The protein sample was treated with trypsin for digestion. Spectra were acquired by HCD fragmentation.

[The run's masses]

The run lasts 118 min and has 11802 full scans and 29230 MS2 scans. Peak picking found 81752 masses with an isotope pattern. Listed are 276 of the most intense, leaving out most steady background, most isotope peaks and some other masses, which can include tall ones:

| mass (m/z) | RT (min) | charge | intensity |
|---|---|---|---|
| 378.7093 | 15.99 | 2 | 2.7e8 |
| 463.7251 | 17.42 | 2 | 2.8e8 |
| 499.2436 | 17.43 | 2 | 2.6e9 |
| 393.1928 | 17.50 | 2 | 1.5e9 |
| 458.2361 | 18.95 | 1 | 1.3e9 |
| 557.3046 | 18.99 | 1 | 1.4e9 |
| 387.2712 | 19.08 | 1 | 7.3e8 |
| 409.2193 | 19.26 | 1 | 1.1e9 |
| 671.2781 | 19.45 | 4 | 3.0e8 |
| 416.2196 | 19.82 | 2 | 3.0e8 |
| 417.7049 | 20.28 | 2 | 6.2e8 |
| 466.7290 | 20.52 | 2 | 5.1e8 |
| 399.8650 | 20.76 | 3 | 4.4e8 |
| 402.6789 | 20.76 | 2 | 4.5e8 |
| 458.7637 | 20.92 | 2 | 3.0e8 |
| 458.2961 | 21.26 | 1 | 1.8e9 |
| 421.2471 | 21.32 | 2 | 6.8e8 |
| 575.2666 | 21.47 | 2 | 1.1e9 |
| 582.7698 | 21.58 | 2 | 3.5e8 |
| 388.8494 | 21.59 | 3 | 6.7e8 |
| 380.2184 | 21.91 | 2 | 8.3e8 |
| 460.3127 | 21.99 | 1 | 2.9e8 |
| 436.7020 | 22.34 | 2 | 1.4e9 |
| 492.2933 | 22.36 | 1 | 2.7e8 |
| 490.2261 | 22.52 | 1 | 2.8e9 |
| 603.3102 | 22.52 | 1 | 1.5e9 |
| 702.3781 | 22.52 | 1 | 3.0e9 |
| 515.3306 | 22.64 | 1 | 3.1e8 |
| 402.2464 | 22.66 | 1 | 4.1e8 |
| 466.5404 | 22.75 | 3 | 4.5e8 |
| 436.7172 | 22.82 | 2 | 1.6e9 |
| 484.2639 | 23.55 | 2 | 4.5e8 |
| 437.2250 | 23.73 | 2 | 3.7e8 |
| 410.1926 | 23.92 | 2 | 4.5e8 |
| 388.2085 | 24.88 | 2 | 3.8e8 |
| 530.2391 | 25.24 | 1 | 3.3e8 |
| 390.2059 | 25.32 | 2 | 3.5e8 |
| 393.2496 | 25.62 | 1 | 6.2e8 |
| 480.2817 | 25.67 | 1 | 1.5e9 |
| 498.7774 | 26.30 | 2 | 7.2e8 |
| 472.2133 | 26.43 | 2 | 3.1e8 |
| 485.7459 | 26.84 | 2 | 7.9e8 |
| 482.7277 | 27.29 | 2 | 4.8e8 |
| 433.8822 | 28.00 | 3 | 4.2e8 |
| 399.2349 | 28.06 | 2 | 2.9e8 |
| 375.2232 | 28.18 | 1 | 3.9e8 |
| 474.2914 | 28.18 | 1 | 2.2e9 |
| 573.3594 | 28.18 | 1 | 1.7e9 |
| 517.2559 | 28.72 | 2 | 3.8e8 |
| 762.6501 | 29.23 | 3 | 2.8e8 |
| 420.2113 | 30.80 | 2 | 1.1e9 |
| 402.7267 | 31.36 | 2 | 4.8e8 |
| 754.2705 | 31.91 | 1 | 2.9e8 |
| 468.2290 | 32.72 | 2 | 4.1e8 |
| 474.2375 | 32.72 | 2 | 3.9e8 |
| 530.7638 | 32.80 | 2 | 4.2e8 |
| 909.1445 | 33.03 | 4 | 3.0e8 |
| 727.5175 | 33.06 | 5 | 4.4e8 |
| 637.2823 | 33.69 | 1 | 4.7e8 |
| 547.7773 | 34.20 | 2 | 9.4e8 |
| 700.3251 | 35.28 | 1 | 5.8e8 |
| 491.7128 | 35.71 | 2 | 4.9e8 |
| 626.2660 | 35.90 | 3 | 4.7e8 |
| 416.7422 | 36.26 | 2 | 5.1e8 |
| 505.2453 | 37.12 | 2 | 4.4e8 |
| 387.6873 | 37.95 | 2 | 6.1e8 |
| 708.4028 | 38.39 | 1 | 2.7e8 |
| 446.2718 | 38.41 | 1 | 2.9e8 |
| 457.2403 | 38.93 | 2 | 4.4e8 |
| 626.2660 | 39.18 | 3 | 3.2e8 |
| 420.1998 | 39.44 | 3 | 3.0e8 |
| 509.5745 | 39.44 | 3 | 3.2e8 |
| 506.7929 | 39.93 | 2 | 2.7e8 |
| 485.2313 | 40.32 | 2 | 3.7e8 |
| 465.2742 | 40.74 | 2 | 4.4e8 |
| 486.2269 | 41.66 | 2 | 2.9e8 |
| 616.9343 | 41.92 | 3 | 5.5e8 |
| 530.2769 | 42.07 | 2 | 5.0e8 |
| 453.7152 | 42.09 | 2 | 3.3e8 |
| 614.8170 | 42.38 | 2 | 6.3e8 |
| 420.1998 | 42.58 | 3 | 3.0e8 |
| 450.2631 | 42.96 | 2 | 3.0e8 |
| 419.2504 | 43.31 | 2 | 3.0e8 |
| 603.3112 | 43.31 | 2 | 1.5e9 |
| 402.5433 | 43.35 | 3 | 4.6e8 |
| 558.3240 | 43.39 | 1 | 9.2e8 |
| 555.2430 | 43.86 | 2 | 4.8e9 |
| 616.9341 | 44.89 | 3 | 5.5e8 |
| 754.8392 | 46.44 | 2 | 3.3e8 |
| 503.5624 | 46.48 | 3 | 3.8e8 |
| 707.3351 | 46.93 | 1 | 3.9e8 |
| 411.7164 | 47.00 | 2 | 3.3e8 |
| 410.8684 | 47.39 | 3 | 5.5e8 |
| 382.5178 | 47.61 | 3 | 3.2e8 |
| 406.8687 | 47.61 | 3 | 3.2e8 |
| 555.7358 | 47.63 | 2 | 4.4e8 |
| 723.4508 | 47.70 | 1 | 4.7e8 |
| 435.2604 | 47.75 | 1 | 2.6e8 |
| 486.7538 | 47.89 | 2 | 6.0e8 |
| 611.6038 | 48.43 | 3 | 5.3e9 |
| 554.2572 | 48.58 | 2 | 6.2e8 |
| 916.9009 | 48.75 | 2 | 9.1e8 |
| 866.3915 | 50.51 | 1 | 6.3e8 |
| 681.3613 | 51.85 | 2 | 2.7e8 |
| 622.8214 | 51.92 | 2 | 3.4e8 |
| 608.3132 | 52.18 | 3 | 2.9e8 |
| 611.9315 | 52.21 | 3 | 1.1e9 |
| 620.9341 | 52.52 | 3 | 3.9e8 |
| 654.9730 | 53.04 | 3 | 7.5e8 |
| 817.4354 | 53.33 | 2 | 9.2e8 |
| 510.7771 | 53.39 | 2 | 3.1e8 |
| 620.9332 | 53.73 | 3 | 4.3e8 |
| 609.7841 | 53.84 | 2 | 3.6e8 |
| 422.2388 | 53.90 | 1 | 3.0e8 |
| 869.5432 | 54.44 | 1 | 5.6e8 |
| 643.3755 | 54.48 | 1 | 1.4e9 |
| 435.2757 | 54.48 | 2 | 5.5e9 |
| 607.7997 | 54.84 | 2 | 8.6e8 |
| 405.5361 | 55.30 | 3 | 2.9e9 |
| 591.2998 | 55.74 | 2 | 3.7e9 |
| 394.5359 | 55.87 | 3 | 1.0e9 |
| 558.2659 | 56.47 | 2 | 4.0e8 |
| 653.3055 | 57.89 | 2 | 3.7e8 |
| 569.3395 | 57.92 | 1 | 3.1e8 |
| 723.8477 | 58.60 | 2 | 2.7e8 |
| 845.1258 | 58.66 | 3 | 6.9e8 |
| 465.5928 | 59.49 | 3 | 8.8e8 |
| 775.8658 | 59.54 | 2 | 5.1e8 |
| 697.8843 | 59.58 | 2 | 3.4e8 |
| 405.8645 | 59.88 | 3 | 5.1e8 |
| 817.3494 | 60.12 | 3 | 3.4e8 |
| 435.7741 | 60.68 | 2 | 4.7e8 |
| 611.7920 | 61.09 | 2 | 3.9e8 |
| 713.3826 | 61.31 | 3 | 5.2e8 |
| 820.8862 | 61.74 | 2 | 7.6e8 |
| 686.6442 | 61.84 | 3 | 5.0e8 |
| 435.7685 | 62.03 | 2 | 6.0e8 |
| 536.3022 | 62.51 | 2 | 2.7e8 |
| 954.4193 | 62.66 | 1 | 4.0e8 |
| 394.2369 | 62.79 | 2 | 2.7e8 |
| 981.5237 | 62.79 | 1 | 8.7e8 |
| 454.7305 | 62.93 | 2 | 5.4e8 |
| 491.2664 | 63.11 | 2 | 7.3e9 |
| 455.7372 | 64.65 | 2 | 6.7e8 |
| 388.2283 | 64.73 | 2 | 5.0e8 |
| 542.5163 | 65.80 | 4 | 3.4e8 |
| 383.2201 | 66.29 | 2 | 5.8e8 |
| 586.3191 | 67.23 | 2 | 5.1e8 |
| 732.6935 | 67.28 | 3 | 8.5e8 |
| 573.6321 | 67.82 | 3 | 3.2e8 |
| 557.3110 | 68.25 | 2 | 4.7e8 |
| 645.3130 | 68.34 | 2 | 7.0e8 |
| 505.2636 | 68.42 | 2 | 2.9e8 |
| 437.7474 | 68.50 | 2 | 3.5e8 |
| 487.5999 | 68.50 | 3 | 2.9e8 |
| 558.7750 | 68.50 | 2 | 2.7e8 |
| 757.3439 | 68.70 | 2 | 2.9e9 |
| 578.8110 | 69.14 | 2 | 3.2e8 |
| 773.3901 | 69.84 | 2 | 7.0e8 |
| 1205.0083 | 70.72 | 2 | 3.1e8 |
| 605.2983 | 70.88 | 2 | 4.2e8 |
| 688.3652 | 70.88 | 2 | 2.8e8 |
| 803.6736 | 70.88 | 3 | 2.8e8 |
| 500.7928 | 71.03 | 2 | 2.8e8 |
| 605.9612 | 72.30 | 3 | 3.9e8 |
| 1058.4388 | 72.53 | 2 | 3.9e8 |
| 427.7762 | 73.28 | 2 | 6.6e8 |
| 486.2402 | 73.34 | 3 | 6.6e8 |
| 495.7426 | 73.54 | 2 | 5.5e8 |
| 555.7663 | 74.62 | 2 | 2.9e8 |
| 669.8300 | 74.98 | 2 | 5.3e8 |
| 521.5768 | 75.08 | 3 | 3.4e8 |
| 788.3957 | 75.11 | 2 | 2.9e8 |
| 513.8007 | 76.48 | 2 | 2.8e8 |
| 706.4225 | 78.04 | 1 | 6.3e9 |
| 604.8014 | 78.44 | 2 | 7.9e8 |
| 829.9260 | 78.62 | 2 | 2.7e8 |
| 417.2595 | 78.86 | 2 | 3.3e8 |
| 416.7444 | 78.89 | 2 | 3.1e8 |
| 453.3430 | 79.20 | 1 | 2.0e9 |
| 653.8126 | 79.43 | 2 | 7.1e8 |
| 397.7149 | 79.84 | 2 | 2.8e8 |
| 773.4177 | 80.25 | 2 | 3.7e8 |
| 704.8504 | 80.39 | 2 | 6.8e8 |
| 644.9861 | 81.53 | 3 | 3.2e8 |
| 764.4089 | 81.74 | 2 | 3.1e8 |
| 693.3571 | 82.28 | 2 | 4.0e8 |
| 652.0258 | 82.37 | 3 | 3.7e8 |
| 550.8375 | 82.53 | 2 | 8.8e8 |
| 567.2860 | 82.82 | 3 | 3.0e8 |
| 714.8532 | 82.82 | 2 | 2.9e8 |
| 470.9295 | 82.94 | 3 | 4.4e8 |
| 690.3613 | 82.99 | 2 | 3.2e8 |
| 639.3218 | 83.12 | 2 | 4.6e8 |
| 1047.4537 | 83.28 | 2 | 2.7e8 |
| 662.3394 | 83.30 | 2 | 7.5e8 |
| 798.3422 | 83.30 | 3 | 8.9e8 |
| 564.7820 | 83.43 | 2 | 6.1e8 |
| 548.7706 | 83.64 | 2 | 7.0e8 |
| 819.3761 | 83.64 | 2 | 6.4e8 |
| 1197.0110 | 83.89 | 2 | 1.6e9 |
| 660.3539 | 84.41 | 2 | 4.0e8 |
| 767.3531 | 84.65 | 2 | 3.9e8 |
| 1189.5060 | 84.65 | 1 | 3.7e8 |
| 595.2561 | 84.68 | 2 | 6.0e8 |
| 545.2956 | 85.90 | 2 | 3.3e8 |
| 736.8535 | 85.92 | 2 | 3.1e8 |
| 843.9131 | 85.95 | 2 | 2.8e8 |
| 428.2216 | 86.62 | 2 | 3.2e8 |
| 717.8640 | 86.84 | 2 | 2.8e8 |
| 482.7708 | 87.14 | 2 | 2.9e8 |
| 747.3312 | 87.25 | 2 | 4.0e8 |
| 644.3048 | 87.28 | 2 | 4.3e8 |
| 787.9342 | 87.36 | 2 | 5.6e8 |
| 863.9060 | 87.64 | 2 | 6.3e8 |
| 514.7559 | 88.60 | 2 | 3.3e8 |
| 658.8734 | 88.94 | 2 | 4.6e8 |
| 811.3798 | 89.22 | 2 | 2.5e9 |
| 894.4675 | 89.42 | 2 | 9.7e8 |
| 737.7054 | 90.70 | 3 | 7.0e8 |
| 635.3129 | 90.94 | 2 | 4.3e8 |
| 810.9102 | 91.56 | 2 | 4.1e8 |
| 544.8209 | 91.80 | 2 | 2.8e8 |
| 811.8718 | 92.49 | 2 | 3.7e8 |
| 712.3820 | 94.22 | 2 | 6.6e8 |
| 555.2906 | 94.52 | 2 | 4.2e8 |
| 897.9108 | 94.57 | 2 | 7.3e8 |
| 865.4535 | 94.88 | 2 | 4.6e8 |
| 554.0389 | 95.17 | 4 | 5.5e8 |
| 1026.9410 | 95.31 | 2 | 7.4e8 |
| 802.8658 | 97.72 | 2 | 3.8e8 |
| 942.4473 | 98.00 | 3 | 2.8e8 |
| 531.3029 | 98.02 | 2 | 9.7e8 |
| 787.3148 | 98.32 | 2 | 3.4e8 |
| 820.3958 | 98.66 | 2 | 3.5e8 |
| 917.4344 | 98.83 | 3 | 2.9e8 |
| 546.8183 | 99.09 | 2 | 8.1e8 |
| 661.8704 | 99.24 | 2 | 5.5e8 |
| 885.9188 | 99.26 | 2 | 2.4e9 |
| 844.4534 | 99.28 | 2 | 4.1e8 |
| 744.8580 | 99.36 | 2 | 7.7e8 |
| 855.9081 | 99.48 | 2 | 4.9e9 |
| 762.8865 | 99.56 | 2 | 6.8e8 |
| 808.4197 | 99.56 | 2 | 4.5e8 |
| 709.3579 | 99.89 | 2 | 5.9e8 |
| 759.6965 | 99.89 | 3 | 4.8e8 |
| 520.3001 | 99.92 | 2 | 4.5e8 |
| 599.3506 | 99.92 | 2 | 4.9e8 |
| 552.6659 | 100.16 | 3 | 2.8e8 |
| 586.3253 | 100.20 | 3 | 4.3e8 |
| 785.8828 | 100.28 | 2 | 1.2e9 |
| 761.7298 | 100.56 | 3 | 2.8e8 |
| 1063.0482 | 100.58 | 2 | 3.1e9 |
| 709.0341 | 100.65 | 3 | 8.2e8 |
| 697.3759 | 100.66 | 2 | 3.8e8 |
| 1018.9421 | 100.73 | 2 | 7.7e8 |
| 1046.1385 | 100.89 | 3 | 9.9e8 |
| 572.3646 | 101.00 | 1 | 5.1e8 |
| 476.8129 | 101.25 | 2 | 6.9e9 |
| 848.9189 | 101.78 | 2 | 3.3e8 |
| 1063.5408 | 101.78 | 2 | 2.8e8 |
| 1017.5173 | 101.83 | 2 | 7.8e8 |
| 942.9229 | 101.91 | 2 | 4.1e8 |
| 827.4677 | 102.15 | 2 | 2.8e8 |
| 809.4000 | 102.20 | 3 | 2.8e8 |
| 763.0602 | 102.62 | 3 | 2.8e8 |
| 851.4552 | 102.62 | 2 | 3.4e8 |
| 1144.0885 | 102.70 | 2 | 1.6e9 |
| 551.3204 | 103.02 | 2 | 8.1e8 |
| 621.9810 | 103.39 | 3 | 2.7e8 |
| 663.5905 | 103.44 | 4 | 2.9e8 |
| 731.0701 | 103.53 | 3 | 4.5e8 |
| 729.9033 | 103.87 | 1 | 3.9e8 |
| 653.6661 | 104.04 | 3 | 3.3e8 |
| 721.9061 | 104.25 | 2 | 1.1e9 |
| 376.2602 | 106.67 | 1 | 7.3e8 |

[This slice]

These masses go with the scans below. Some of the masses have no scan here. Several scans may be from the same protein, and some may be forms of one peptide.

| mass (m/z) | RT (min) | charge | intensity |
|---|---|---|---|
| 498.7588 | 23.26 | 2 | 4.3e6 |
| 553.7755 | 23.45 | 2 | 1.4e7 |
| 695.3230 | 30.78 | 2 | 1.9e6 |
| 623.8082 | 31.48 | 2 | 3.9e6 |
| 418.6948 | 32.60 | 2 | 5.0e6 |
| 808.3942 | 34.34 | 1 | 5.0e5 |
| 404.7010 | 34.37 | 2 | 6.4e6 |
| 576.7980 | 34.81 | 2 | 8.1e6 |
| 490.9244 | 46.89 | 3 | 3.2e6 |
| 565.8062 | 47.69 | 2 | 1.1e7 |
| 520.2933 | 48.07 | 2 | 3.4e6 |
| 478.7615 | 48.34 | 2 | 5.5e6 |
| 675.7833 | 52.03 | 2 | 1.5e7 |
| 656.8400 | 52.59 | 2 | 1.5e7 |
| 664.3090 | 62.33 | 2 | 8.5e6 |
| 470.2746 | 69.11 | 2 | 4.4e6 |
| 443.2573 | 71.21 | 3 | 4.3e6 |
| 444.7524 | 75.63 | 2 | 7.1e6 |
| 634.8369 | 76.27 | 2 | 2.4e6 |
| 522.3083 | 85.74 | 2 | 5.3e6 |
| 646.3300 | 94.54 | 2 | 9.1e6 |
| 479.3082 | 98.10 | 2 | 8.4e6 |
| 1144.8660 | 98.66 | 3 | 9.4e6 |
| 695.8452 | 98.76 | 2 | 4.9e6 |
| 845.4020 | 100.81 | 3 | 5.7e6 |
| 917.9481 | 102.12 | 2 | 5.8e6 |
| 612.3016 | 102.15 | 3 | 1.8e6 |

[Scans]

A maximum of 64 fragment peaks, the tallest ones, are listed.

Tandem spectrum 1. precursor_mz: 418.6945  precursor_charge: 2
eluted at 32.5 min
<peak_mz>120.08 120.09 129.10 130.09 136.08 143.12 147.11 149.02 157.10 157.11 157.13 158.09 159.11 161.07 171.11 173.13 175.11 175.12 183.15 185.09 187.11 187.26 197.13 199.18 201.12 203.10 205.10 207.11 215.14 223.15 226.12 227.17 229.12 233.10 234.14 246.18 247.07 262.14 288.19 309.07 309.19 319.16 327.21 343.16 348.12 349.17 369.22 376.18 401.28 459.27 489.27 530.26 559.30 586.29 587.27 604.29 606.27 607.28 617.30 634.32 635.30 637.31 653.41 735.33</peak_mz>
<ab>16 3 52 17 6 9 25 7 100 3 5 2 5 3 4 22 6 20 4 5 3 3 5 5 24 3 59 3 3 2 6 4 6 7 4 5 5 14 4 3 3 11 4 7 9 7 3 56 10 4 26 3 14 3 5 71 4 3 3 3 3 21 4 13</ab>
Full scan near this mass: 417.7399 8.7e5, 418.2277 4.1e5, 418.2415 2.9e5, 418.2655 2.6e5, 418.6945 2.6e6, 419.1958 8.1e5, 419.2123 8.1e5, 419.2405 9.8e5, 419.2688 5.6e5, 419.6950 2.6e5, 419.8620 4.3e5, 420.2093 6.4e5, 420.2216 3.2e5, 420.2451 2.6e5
Top hit: TMDIGGDK 0.99
Peaks accounted for: 129.10 y1-18, 130.09 y1-17, 143.12 int IG-28, 147.11 y1, 171.11 int IG, 201.12 int DI-28, 205.10 a2, 229.12 int DI, 233.10 b2, 247.07 int MD, 262.14 y2, 319.16 y3, 343.16 int DIGG, 348.12 b3, 376.18 y4, 489.27 y5, 587.27 y6-17, 604.29 y6, 735.33 y7

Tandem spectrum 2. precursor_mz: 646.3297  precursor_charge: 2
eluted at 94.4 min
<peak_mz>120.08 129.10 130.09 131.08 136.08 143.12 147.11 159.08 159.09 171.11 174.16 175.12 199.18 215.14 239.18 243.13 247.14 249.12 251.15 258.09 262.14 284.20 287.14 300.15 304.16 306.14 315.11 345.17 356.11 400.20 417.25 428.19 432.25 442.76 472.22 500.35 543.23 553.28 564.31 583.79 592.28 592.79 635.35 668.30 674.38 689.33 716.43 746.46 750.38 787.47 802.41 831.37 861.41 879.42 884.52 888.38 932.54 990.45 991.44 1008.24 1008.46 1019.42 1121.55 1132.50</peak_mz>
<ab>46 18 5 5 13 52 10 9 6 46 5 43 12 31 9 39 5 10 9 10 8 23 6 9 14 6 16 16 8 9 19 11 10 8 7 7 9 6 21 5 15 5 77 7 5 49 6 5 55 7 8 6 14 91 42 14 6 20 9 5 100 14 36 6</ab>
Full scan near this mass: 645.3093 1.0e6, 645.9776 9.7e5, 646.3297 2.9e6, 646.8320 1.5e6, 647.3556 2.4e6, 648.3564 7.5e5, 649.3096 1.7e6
Top hit: not identified

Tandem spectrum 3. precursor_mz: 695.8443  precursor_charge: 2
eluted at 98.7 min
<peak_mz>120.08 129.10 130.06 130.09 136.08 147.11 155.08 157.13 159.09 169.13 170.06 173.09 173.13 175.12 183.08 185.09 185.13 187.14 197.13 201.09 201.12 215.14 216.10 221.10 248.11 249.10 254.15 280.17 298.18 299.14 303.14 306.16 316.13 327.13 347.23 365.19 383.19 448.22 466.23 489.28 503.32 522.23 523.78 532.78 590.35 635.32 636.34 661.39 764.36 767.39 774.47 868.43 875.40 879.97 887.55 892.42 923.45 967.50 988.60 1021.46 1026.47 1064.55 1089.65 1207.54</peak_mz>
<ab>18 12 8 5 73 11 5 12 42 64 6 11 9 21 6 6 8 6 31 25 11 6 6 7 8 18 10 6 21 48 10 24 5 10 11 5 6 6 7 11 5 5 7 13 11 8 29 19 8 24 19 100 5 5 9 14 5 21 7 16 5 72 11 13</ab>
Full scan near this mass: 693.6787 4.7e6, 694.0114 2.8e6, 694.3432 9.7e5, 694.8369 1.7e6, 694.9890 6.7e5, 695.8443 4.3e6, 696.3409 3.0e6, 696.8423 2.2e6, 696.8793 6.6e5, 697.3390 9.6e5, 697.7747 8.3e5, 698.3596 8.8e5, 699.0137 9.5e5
Top hit: YYPVTMFSQVR 0.99
Peaks accounted for: 120.08 imm(F), 136.08 imm(Y), 169.13 int PV-28, 173.13 int VT-28, 175.12 y1, 197.13 int PV, 201.12 int VT, 216.10 int SQ, 280.17 int PVT-18, 298.18 int PVT, 299.14 a2, 327.13 b2, 489.28 y4, 523.78 y9-18^2, 532.78 y9^2, 636.34 y5, 767.39 y6, 868.43 y7, 967.50 y8, 1064.55 y9

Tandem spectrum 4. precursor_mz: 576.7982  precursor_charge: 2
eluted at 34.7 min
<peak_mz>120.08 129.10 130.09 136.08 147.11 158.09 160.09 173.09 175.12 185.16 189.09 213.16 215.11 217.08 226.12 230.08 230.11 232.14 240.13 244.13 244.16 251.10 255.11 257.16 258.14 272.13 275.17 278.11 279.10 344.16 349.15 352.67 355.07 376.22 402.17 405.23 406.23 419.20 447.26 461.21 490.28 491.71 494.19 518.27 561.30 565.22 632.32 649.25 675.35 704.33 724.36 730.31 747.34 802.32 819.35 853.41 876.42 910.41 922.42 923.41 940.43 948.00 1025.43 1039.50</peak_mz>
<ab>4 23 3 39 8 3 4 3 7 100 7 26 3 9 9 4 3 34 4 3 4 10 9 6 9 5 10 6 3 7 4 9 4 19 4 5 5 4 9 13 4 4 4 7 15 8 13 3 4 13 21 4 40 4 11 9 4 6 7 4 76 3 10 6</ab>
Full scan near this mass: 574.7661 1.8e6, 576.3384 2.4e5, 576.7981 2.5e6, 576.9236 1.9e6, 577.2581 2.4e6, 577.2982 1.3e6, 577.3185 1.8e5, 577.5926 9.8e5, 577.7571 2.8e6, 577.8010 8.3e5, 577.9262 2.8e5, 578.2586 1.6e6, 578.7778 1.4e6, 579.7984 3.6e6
Top hit: none found

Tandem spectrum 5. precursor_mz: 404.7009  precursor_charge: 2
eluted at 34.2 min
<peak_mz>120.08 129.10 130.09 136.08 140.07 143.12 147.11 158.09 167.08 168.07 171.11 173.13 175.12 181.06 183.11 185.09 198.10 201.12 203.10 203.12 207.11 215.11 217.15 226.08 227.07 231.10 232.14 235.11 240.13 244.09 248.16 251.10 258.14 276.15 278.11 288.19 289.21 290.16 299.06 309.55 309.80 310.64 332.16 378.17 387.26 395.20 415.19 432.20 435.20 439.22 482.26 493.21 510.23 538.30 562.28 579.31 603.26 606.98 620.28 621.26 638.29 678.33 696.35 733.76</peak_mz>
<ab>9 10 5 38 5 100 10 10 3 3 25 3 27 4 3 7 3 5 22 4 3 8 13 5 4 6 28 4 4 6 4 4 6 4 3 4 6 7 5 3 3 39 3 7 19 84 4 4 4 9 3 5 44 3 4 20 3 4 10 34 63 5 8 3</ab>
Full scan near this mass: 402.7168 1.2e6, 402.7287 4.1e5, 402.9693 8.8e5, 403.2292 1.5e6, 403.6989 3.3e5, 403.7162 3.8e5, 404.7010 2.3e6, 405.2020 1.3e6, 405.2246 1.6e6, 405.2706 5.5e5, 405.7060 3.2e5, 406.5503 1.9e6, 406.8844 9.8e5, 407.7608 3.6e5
Top hit: GLQDYGR 0.98
Peaks accounted for: 136.08 imm(Y), 143.12 a2, 158.09 y1-17, 171.11 b2, 175.12 y1, 215.11 y2-17, 232.14 y2, 244.09 int QD, 310.64 y5-18^2, 378.17 y3-17, 395.20 y3, 493.21 y4-17, 510.23 y4, 620.28 y5-18, 621.26 y5-17, 638.29 y5

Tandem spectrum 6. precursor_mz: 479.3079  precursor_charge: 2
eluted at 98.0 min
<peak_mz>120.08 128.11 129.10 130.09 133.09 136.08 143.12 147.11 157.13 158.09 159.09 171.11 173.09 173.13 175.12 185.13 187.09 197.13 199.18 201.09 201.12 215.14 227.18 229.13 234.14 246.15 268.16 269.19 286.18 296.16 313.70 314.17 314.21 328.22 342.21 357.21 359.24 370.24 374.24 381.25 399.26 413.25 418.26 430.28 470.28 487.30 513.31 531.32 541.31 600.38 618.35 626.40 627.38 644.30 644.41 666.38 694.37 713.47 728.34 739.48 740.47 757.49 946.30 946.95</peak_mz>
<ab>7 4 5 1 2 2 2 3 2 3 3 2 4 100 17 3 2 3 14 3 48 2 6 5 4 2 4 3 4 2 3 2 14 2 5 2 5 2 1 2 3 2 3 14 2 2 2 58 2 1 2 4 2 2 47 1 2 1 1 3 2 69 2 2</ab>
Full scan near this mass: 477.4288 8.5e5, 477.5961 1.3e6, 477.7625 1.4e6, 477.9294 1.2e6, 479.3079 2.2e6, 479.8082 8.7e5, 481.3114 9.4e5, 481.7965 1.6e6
Top hit: SILLTALAR 0.99
Peaks accounted for: 157.13 int AL-28, 158.09 y1-17, 173.09 int TA, 173.13 a2, 175.12 y1, 185.13 int AL, 197.13 int LT-18, 199.18 int IL-28, 201.12 b2, 215.14 int LT, 227.18 int IL, 229.13 y2-17, 246.15 y2, 268.16 int LTA-18, 286.18 int LTA, 313.70 y6-18^2, 314.21 b3, 328.22 int LLT, 342.21 y3-17, 357.21 int TALA, 359.24 y3, 370.24 y7-18^2, 399.26 int LLTA, 413.25 y4-17, 430.28 y4, 513.31 y5-18, 531.32 y5, 626.40 y6-18, 627.38 y6-17, 644.41 y6, 739.48 y7-18, 757.49 y7

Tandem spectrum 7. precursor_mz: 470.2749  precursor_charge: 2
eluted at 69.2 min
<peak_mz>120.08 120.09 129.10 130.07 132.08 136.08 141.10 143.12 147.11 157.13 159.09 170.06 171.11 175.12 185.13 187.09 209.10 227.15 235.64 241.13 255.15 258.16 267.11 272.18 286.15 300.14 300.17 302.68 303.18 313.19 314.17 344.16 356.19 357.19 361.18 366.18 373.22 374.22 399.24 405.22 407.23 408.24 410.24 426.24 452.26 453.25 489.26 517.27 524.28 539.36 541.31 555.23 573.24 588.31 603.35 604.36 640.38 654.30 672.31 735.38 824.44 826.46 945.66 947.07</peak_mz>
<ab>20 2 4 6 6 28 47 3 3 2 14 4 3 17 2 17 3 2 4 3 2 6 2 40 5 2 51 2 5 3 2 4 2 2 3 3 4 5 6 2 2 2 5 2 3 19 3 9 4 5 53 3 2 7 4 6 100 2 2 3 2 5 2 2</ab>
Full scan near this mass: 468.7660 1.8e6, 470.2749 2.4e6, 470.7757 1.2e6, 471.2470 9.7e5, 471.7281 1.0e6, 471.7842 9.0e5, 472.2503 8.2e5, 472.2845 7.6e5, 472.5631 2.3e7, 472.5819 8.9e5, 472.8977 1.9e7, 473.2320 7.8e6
Top hit: LWVAPPTR 0.95
Peaks accounted for: 143.12 int VA-28, 159.09 imm(W), 171.11 int VA, 175.12 y1, 235.64 y4^2, 258.16 int WV-28, 272.18 a2, 286.15 int WV, 300.17 b2, 356.19 y3-17, 357.19 int WVA, 373.22 y3, 399.24 b3, 405.22 y7-17^2, 452.26 b4-18, 453.25 y4-17, 524.28 y5-17, 541.31 y5, 640.38 y6, 826.46 y7

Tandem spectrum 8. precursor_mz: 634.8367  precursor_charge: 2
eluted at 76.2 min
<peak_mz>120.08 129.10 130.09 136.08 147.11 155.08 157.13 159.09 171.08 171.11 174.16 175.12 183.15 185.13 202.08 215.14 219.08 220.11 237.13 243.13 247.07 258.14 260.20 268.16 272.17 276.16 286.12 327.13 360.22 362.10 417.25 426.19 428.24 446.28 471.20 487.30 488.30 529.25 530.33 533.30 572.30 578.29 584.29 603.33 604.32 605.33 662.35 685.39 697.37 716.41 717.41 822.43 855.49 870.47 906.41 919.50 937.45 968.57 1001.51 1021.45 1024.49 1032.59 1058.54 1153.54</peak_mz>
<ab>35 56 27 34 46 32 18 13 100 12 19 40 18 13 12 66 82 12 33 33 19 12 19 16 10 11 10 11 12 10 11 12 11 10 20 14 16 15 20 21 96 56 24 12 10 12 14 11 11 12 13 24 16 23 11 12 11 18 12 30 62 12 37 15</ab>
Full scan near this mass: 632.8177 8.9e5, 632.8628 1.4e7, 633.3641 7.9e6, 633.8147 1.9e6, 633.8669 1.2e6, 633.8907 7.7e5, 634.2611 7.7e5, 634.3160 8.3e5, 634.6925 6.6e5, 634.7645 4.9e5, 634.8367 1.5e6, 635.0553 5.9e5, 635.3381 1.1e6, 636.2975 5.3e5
Top hit: LPGMGQIPDNVK 0.99
Peaks accounted for: 129.10 y1-18, 130.09 y1-17, 147.11 y1, 183.15 a2, 268.16 b3, 286.12 int PGM, 327.13 int PDN, 360.22 y3, 471.20 int PGMGQ, 572.30 y5, 578.29 y11^2, 584.29 b6, 685.39 y6, 697.37 b7, 870.47 y8, 1001.51 y9, 1058.54 y10
Likely also present: DMDDEESWIK, charge 2, m/z 634.26; its peaks: 247.07 b2, 260.20 y2, 362.10 b3, 446.28 y3, 662.35 y5, 1021.45 y8

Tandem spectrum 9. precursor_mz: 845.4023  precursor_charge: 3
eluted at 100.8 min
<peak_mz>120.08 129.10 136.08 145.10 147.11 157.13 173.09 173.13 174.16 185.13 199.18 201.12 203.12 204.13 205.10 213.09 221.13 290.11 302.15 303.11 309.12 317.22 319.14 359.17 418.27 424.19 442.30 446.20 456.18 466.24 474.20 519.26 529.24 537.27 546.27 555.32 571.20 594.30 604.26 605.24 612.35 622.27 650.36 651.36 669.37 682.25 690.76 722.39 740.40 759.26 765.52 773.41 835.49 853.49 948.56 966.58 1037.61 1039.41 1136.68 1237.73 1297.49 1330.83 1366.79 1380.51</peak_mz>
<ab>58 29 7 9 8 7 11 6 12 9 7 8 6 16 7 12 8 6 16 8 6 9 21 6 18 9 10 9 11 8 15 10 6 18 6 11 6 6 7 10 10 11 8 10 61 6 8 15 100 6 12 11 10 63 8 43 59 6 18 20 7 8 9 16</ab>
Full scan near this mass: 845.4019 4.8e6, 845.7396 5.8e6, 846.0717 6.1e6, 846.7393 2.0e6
Top hit: unassigned

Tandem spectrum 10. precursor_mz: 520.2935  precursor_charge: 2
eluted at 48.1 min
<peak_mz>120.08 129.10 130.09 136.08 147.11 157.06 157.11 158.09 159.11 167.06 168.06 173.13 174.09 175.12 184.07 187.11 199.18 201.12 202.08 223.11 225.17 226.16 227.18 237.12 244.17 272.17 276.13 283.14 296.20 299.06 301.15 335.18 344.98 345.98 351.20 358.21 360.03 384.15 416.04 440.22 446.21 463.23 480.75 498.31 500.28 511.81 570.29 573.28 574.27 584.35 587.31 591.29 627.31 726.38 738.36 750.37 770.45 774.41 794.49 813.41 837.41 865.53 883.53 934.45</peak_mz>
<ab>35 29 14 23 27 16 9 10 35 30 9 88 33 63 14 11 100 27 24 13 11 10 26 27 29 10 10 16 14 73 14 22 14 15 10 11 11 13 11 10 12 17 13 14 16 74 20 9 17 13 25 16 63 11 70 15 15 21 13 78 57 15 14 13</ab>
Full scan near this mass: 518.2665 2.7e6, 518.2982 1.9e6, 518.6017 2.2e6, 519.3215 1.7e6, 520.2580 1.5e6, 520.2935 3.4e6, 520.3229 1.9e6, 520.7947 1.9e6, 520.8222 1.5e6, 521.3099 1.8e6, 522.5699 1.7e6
Top hit: LISVGPDNPK 0.99
Peaks accounted for: 129.10 y1-18, 130.09 y1-17, 147.11 y1, 199.18 a2, 226.16 y2-18, 227.18 b2, 244.17 y2, 296.20 b3-18, 358.21 y3, 384.15 int GPDN, 570.29 y5, 627.31 y6, 726.38 y7, 813.41 y8
Likely also present: RLNVTPLAR, charge 2, m/z 520.32; its peaks: 175.12 y1, 584.35 b5, 770.45 y7, 794.49 b7, 865.53 b8, 883.53 y8

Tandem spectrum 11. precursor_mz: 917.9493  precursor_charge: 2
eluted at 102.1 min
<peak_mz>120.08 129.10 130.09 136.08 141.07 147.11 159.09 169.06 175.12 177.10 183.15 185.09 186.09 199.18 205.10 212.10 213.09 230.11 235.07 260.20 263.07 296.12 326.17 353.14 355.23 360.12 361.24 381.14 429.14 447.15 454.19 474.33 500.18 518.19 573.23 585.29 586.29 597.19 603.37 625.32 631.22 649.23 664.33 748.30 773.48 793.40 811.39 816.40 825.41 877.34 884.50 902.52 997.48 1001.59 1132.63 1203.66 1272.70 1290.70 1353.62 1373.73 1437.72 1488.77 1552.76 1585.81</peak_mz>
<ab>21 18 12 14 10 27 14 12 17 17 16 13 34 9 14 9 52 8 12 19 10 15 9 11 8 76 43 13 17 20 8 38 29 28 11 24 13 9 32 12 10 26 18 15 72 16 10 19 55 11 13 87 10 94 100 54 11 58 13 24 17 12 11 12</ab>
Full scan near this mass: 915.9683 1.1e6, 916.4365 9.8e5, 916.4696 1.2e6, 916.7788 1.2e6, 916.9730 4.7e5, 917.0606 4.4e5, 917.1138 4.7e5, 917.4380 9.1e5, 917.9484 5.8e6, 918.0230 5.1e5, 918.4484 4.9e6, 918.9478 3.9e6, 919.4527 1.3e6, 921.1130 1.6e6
Top hit: ANPDM[+15.9949]ASMVEGIELTLK 0.95 / ANPDM[+15.9949]SAMVEGIELTLK 0.05
Peaks accounted for, assuming the first: 129.10 y1-18, 130.09 y1-17, 147.11 y1, 169.06 b2-17, 185.09 int PD-28, 186.09 b2, 212.10 int NP, 213.09 int PD, 235.07 int DM[+15.9949]-28, 260.20 y2, 263.07 int DM[+15.9949], 360.12 int PDM[+15.9949], 361.24 y3, 381.14 b4-17, 474.33 y4, 518.19 int PDM[+15.9949]AS, 603.37 y5, 649.23 int PDM[+15.9949]ASM, 773.48 y7, 816.40 y15-18^2, 825.41 y15^2, 902.52 y8, 1001.59 y9, 1132.63 y10, 1290.70 y12, 1373.73 y13-64, 1437.72 y13, 1552.76 y14, 1585.81 y15-64

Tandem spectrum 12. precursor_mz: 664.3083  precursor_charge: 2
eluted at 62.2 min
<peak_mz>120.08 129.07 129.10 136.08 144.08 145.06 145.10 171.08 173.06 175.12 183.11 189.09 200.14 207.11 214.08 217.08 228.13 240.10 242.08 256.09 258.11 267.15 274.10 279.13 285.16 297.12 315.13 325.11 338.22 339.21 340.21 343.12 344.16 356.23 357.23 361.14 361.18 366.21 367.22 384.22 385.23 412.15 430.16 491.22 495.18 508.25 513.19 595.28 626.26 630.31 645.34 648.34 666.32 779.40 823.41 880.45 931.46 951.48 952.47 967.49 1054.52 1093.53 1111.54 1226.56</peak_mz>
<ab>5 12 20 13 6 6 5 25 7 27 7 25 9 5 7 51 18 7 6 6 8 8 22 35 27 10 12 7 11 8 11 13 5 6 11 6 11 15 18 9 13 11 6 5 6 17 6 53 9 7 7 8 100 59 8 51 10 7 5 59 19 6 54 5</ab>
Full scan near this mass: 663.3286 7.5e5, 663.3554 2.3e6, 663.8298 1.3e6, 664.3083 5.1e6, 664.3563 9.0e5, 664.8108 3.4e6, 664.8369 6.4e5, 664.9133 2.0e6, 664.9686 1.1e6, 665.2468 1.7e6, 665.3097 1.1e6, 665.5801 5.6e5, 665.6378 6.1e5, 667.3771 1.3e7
Top hit: TDGSSTLASFGER 0.99
Peaks accounted for: 120.08 imm(F), 145.06 int GS, 173.06 int DG, 175.12 y1, 189.09 a2, 217.08 b2, 256.09 b3-18, 274.10 b3, 343.12 b4-18, 344.16 y3-17, 361.14 b4, 361.18 y3, 430.16 b5-18, 491.22 y4-17, 508.25 y4, 595.28 y5, 666.32 y6, 779.40 y7, 880.45 y8, 967.49 y9, 1054.52 y10, 1093.53 y11-18, 1111.54 y11, 1226.56 y12

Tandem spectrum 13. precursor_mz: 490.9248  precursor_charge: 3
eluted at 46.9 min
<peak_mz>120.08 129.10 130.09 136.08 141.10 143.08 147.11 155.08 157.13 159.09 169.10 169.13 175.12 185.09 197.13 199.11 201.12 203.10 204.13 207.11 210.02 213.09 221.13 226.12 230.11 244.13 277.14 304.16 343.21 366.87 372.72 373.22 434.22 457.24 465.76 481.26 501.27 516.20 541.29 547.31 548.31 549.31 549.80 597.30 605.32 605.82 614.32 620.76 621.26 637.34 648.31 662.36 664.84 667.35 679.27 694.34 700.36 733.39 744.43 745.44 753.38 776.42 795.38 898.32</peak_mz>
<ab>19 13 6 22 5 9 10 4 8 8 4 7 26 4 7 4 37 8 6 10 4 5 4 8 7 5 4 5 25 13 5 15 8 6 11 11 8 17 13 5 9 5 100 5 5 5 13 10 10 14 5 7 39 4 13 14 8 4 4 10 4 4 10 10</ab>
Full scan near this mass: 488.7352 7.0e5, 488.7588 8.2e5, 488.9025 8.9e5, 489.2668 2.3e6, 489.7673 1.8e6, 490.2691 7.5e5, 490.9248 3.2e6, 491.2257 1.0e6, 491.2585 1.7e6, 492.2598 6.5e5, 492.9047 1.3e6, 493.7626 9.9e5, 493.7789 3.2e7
Top hit: AATEPAHRPAFFR 0.99
Peaks accounted for: 120.08 imm(F), 141.10 int PA-28, 143.08 b2, 169.10 int PA, 175.12 y1, 226.12 b3-18, 244.13 b3, 465.76 y7^2, 501.27 y8^2, 541.29 y9-17^2, 549.80 y9^2, 605.32 y10-18^2, 605.82 y10-18^2 iso1, 614.32 y10^2, 637.34 y5, 664.84 y11^2, 700.36 y12^2, 776.42 y6-17

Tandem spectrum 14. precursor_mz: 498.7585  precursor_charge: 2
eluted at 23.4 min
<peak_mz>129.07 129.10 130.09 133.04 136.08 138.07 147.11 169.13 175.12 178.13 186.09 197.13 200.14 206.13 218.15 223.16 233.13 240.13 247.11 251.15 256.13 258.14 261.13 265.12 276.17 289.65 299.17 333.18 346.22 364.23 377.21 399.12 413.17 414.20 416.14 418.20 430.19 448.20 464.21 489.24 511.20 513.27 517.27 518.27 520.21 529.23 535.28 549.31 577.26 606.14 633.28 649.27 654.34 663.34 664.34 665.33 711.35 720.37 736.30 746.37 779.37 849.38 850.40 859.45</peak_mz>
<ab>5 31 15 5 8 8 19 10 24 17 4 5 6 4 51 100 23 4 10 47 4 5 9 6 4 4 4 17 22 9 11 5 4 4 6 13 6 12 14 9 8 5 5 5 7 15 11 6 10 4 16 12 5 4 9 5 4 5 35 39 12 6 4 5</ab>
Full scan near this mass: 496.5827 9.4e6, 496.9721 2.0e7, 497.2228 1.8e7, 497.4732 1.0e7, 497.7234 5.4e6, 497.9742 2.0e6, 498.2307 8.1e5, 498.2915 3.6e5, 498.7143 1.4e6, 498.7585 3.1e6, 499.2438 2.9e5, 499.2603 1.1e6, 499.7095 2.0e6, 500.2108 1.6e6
Top hit: HIIGQDN[+0.9840]AK 0.99
Peaks accounted for: 129.10 y1-18, 130.09 y1-17, 147.11 y1, 186.09 int GQ, 200.14 y2-18, 218.15 y2, 223.16 a2, 251.15 b2, 299.17 int IGQ, 333.18 y3, 346.22 b3-18, 364.23 b3, 414.20 int IGQD, 416.14 int GQDN[+0.9840], 430.19 y4-18, 448.20 y4, 549.31 b5, 633.28 y6, 664.34 b6, 746.37 y7, 779.37 b7, 850.40 b8, 859.45 y8

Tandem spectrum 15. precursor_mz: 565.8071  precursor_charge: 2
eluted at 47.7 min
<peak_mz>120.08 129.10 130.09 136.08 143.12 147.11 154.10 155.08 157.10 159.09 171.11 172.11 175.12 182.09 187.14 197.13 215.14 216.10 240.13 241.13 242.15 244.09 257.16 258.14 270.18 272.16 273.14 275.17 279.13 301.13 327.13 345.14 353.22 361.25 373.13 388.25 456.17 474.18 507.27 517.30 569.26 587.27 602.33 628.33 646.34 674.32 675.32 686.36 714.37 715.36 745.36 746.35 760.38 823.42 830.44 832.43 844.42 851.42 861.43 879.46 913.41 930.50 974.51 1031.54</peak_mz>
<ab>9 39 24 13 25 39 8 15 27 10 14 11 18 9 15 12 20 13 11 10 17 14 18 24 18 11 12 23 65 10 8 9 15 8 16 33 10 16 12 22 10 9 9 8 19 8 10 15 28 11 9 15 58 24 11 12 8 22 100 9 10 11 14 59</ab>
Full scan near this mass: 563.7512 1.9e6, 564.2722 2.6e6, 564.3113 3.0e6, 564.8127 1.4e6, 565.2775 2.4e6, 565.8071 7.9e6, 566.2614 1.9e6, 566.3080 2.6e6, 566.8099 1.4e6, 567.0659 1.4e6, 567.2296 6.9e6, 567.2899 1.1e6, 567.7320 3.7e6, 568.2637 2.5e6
Top hit: no reliable match

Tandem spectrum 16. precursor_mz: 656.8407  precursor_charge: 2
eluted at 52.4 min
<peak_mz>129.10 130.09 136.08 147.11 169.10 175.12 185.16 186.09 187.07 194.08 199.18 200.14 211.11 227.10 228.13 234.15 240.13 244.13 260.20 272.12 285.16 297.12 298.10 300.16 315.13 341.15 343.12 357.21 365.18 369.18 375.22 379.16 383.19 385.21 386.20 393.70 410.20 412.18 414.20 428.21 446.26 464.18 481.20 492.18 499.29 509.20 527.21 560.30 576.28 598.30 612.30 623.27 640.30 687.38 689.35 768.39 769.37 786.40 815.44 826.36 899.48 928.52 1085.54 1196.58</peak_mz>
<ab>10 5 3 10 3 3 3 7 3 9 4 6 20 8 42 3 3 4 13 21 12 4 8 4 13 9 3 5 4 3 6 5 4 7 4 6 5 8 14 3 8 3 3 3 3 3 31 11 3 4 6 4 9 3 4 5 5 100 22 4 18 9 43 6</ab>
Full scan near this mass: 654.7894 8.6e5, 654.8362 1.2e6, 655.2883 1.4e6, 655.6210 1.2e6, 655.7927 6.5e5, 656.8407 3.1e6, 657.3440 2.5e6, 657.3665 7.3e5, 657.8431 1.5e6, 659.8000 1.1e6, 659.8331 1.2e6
Top hit: not identified

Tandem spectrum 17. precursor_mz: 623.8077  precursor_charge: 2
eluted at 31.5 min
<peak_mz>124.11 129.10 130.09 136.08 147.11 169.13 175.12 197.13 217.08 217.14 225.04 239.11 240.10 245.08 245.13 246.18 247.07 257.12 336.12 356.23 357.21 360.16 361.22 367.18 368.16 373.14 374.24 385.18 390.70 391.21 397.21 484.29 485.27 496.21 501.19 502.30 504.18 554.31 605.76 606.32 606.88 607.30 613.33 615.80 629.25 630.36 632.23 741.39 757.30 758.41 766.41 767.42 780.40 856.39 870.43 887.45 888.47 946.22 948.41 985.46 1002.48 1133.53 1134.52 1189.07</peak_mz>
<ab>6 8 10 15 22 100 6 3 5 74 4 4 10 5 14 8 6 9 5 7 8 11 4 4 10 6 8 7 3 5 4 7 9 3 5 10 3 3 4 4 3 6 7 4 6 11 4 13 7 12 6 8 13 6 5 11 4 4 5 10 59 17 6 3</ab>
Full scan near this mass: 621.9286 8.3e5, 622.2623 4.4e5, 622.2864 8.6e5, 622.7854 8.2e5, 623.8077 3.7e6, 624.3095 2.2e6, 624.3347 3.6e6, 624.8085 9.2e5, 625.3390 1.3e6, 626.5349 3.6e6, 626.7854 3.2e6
Top hit: IMDEQQQQVK 0.99
Peaks accounted for: 129.10 y1-18, 130.09 y1-17, 147.11 y1, 217.08 int DE-28, 217.14 a2, 245.08 int DE, 245.13 b2, 246.18 y2, 247.07 int MD, 257.12 int QQ, 356.23 y3-18, 357.21 y3-17, 360.16 b3, 373.14 int DEQ, 374.24 y3, 385.18 int QQQ, 484.29 y4-18, 485.27 y4-17, 501.19 int DEQQ, 502.30 y4, 504.18 int MDEQ, 613.33 y5-17, 630.36 y5, 741.39 y6-17, 758.41 y6, 870.43 y7-17, 887.45 y7, 985.46 y8-17, 1002.48 y8, 1133.53 y9

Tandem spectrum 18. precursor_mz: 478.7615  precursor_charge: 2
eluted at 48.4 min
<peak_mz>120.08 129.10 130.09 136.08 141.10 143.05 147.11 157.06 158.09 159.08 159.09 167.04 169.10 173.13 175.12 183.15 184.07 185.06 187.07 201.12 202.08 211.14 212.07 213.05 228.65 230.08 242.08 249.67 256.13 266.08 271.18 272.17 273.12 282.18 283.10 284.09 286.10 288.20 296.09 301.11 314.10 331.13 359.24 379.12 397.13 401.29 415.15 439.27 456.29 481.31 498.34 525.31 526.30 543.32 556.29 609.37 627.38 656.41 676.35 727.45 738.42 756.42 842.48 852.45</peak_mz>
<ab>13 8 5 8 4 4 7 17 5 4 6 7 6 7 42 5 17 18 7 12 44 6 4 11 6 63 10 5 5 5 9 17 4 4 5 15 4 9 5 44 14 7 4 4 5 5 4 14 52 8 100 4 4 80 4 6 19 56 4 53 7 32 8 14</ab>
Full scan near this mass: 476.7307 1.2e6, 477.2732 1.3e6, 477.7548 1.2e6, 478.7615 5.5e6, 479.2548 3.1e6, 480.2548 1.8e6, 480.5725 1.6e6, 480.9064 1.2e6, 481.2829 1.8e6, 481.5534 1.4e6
Top hit: NDALSPAIR 0.99
Peaks accounted for: 141.10 int PA-28, 158.09 y1-17, 159.08 int DA-28, 169.10 int PA, 173.13 int LS-28, 175.12 y1, 187.07 int DA, 201.12 int LS, 202.08 a2, 212.07 b2-18, 213.05 b2-17, 228.65 y4^2, 230.08 b2, 256.13 int SPA, 271.18 y2-17, 273.12 a3, 282.18 int PAI, 283.10 b3-18, 284.09 b3-17, 288.20 y2, 301.11 b3, 359.24 y3, 439.27 y4-17, 456.29 y4, 525.31 y5-18, 526.30 y5-17, 543.32 y5, 656.41 y6, 727.45 y7, 842.48 y8

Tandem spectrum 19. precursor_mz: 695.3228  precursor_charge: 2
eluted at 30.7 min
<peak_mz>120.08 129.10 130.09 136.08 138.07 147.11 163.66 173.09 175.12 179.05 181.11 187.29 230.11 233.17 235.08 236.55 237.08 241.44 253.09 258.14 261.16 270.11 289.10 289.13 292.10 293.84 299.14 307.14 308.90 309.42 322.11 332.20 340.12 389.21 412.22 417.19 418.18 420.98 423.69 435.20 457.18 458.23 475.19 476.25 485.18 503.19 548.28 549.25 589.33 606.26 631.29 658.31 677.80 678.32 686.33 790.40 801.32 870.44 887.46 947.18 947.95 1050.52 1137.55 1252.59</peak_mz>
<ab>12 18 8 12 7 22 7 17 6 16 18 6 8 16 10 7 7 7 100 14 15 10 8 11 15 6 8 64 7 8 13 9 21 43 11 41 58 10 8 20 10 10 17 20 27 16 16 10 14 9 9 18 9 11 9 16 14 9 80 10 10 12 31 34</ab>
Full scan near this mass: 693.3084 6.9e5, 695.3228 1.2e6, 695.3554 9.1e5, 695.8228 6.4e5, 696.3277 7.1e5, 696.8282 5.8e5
Top hit: HDSYP[+15.9949]ANLSGGQK 0.65 / other 0.35
Peaks accounted for: 129.10 y1-18, 130.09 y1-17, 136.08 imm(Y), 147.11 y1, 235.08 b2-18, 253.09 b2, 258.14 y2-17, 299.14 int P[+15.9949]AN, 322.11 b3-18, 332.20 y3, 340.12 b3, 389.21 y4, 412.22 int P[+15.9949]ANL, 458.23 y5-18, 475.19 a4, 476.25 y5, 485.18 b4-18, 503.19 b4, 589.33 y6, 686.33 precursor-18^2, 801.32 b7, 870.44 y9-17, 887.46 y9, 1050.52 y10, 1137.55 y11, 1252.59 y12

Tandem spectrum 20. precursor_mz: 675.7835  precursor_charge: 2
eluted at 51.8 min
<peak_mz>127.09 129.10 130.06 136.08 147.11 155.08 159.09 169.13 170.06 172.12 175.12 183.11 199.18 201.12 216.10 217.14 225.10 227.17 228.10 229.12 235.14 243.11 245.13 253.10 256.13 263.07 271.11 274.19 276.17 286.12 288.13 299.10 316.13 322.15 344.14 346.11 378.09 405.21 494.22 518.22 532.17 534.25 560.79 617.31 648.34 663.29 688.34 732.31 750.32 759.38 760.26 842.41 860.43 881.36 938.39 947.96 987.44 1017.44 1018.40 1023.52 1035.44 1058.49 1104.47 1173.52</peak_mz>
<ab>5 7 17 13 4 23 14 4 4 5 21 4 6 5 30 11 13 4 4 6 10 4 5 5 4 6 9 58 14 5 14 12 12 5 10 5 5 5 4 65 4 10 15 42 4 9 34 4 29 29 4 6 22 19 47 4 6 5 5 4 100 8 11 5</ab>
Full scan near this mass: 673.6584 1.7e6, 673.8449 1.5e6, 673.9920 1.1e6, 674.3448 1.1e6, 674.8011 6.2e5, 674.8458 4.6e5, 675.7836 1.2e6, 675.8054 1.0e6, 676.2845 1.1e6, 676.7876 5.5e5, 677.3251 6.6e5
Top hit: WEPGM[+15.9949]AEEETR 0.99
Peaks accounted for: 159.09 imm(W), 175.12 y1, 276.17 y2, 288.13 a2, 316.13 b2, 405.21 y3, 518.22 y9^2, 534.25 y4, 663.29 y5, 881.36 y7, 938.39 y8, 1017.44 y9-18, 1018.40 y9-17, 1035.44 y9

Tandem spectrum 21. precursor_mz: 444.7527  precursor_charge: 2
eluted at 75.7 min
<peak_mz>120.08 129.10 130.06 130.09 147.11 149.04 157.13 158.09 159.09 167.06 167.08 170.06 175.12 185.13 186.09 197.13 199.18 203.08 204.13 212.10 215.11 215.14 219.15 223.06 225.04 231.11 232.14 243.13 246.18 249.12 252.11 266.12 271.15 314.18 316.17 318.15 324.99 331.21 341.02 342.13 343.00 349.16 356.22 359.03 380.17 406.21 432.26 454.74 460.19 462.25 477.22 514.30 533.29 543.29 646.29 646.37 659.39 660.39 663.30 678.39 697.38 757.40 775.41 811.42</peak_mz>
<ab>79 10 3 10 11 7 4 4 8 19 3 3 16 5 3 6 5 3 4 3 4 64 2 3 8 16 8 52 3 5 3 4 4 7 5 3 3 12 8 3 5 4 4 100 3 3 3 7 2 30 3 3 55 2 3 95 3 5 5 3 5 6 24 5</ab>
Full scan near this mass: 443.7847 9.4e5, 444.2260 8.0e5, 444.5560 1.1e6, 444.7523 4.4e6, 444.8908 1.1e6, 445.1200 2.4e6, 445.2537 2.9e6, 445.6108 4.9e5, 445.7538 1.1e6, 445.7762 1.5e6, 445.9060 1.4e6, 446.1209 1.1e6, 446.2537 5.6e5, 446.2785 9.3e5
Top hit: LELAMVGR 0.99
Peaks accounted for: 157.13 int LA-28, 158.09 y1-17, 175.12 y1, 185.13 int LA, 203.08 int AM, 215.11 y2-17, 215.14 a2, 232.14 y2, 243.13 b2, 314.18 y3-17, 316.17 int LAM, 331.21 y3, 356.22 b3, 462.25 y4, 533.29 y5, 646.37 y6, 757.40 y7-18, 775.41 y7

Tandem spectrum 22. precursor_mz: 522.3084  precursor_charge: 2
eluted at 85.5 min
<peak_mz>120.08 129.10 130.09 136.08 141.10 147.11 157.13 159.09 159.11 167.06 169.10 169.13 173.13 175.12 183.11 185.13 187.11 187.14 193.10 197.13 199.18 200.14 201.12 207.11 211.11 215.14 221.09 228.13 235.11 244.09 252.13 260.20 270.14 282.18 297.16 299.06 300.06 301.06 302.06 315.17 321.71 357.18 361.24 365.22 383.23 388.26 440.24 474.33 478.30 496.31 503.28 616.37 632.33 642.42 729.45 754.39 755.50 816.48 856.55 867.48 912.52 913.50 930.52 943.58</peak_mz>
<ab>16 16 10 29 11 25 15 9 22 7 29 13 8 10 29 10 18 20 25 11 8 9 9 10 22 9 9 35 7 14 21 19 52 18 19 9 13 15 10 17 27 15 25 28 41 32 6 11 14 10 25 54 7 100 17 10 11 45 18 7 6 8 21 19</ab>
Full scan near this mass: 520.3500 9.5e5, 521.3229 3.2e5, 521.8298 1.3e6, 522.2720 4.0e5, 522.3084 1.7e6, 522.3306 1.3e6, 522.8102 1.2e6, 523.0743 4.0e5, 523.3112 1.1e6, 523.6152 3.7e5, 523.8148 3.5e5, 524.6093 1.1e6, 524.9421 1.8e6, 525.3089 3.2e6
Top hit: LNSLLDGALK 0.99
Peaks accounted for: 129.10 y1-18, 130.09 y1-17, 147.11 y1, 200.14 a2, 211.11 b2-17, 228.13 b2, 244.09 int DGA, 260.20 y2, 297.16 b3-18, 315.17 b3, 357.18 int LDGA, 388.26 y4, 503.28 y5, 616.37 y6, 729.45 y7, 816.48 y8, 912.52 y9-18, 913.50 y9-17, 930.52 y9

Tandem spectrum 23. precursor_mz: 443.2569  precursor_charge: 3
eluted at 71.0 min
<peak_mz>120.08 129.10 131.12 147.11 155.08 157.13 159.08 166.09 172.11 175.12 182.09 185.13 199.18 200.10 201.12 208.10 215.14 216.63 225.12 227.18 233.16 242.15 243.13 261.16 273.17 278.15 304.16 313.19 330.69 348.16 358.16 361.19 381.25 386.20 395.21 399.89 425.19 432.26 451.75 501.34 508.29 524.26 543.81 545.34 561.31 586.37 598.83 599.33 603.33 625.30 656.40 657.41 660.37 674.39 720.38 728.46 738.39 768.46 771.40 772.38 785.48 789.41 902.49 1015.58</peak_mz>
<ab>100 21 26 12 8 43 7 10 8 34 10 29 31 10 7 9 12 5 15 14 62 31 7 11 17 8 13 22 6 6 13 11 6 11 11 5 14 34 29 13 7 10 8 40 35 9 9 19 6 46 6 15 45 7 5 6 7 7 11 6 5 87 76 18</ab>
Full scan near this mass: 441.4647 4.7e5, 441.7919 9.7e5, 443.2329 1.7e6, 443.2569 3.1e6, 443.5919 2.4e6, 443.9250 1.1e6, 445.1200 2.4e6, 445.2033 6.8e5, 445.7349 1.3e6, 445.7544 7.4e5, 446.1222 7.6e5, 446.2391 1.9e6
Top hit: IQAIIEDIKER 0.99
Peaks accounted for: 157.13 int AI-28, 172.11 int QA-28, 175.12 y1, 185.13 int AI, 199.18 int II-28, 200.10 int QA, 215.14 int IE-28, 216.63 y3^2, 225.12 b2-17, 227.18 int II, 242.15 b2, 243.13 int IE, 273.17 y4^2, 304.16 y2, 313.19 b3, 330.69 y5^2, 358.16 int IED, 386.20 y6-18^2, 395.21 y6^2, 432.26 y3, 451.75 y7^2, 508.29 y8^2, 543.81 y9^2, 545.34 y4, 598.83 y10-18^2, 599.33 y10-17^2, 660.37 y5, 771.40 y6-18, 772.38 y6-17, 789.41 y6, 902.49 y7, 1015.58 y8

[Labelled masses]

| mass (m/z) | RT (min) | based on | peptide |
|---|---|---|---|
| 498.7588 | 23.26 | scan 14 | HIIGQDN[+0.9840]AK |
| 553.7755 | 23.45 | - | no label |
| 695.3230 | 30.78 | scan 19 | HDSYP[+15.9949]ANLSGGQK (uncertain) |
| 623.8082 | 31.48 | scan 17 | IMDEQQQQVK |
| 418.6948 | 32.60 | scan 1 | TMDIGGDK |
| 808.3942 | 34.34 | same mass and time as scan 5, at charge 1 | GLQDYGR |
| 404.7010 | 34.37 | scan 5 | GLQDYGR |
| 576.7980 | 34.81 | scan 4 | no label |
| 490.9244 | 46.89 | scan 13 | AATEPAHRPAFFR |
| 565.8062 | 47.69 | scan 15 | no label |
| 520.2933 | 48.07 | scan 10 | LISVGPDNPK |
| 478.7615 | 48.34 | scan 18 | NDALSPAIR |
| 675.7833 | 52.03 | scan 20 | WEPGM[+15.9949]AEEETR |
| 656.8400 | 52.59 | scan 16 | no label |
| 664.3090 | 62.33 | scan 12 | TDGSSTLASFGER |
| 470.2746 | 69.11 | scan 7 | LWVAPPTR |
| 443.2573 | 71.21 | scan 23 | IQAIIEDIKER |
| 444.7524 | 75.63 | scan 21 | LELAMVGR |
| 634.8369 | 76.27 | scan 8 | LPGMGQIPDNVK |
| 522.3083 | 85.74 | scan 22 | LNSLLDGALK |
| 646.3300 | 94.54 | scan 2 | no label |
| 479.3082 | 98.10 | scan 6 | SILLTALAR |
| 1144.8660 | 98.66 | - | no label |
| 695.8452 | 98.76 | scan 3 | YYPVTMFSQVR |
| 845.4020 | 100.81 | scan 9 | no label |
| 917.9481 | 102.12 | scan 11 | ANPDM[+15.9949]ASMVEGIELTLK |
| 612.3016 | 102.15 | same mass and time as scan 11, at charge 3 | ANPDM[+15.9949]ASMVEGIELTLK |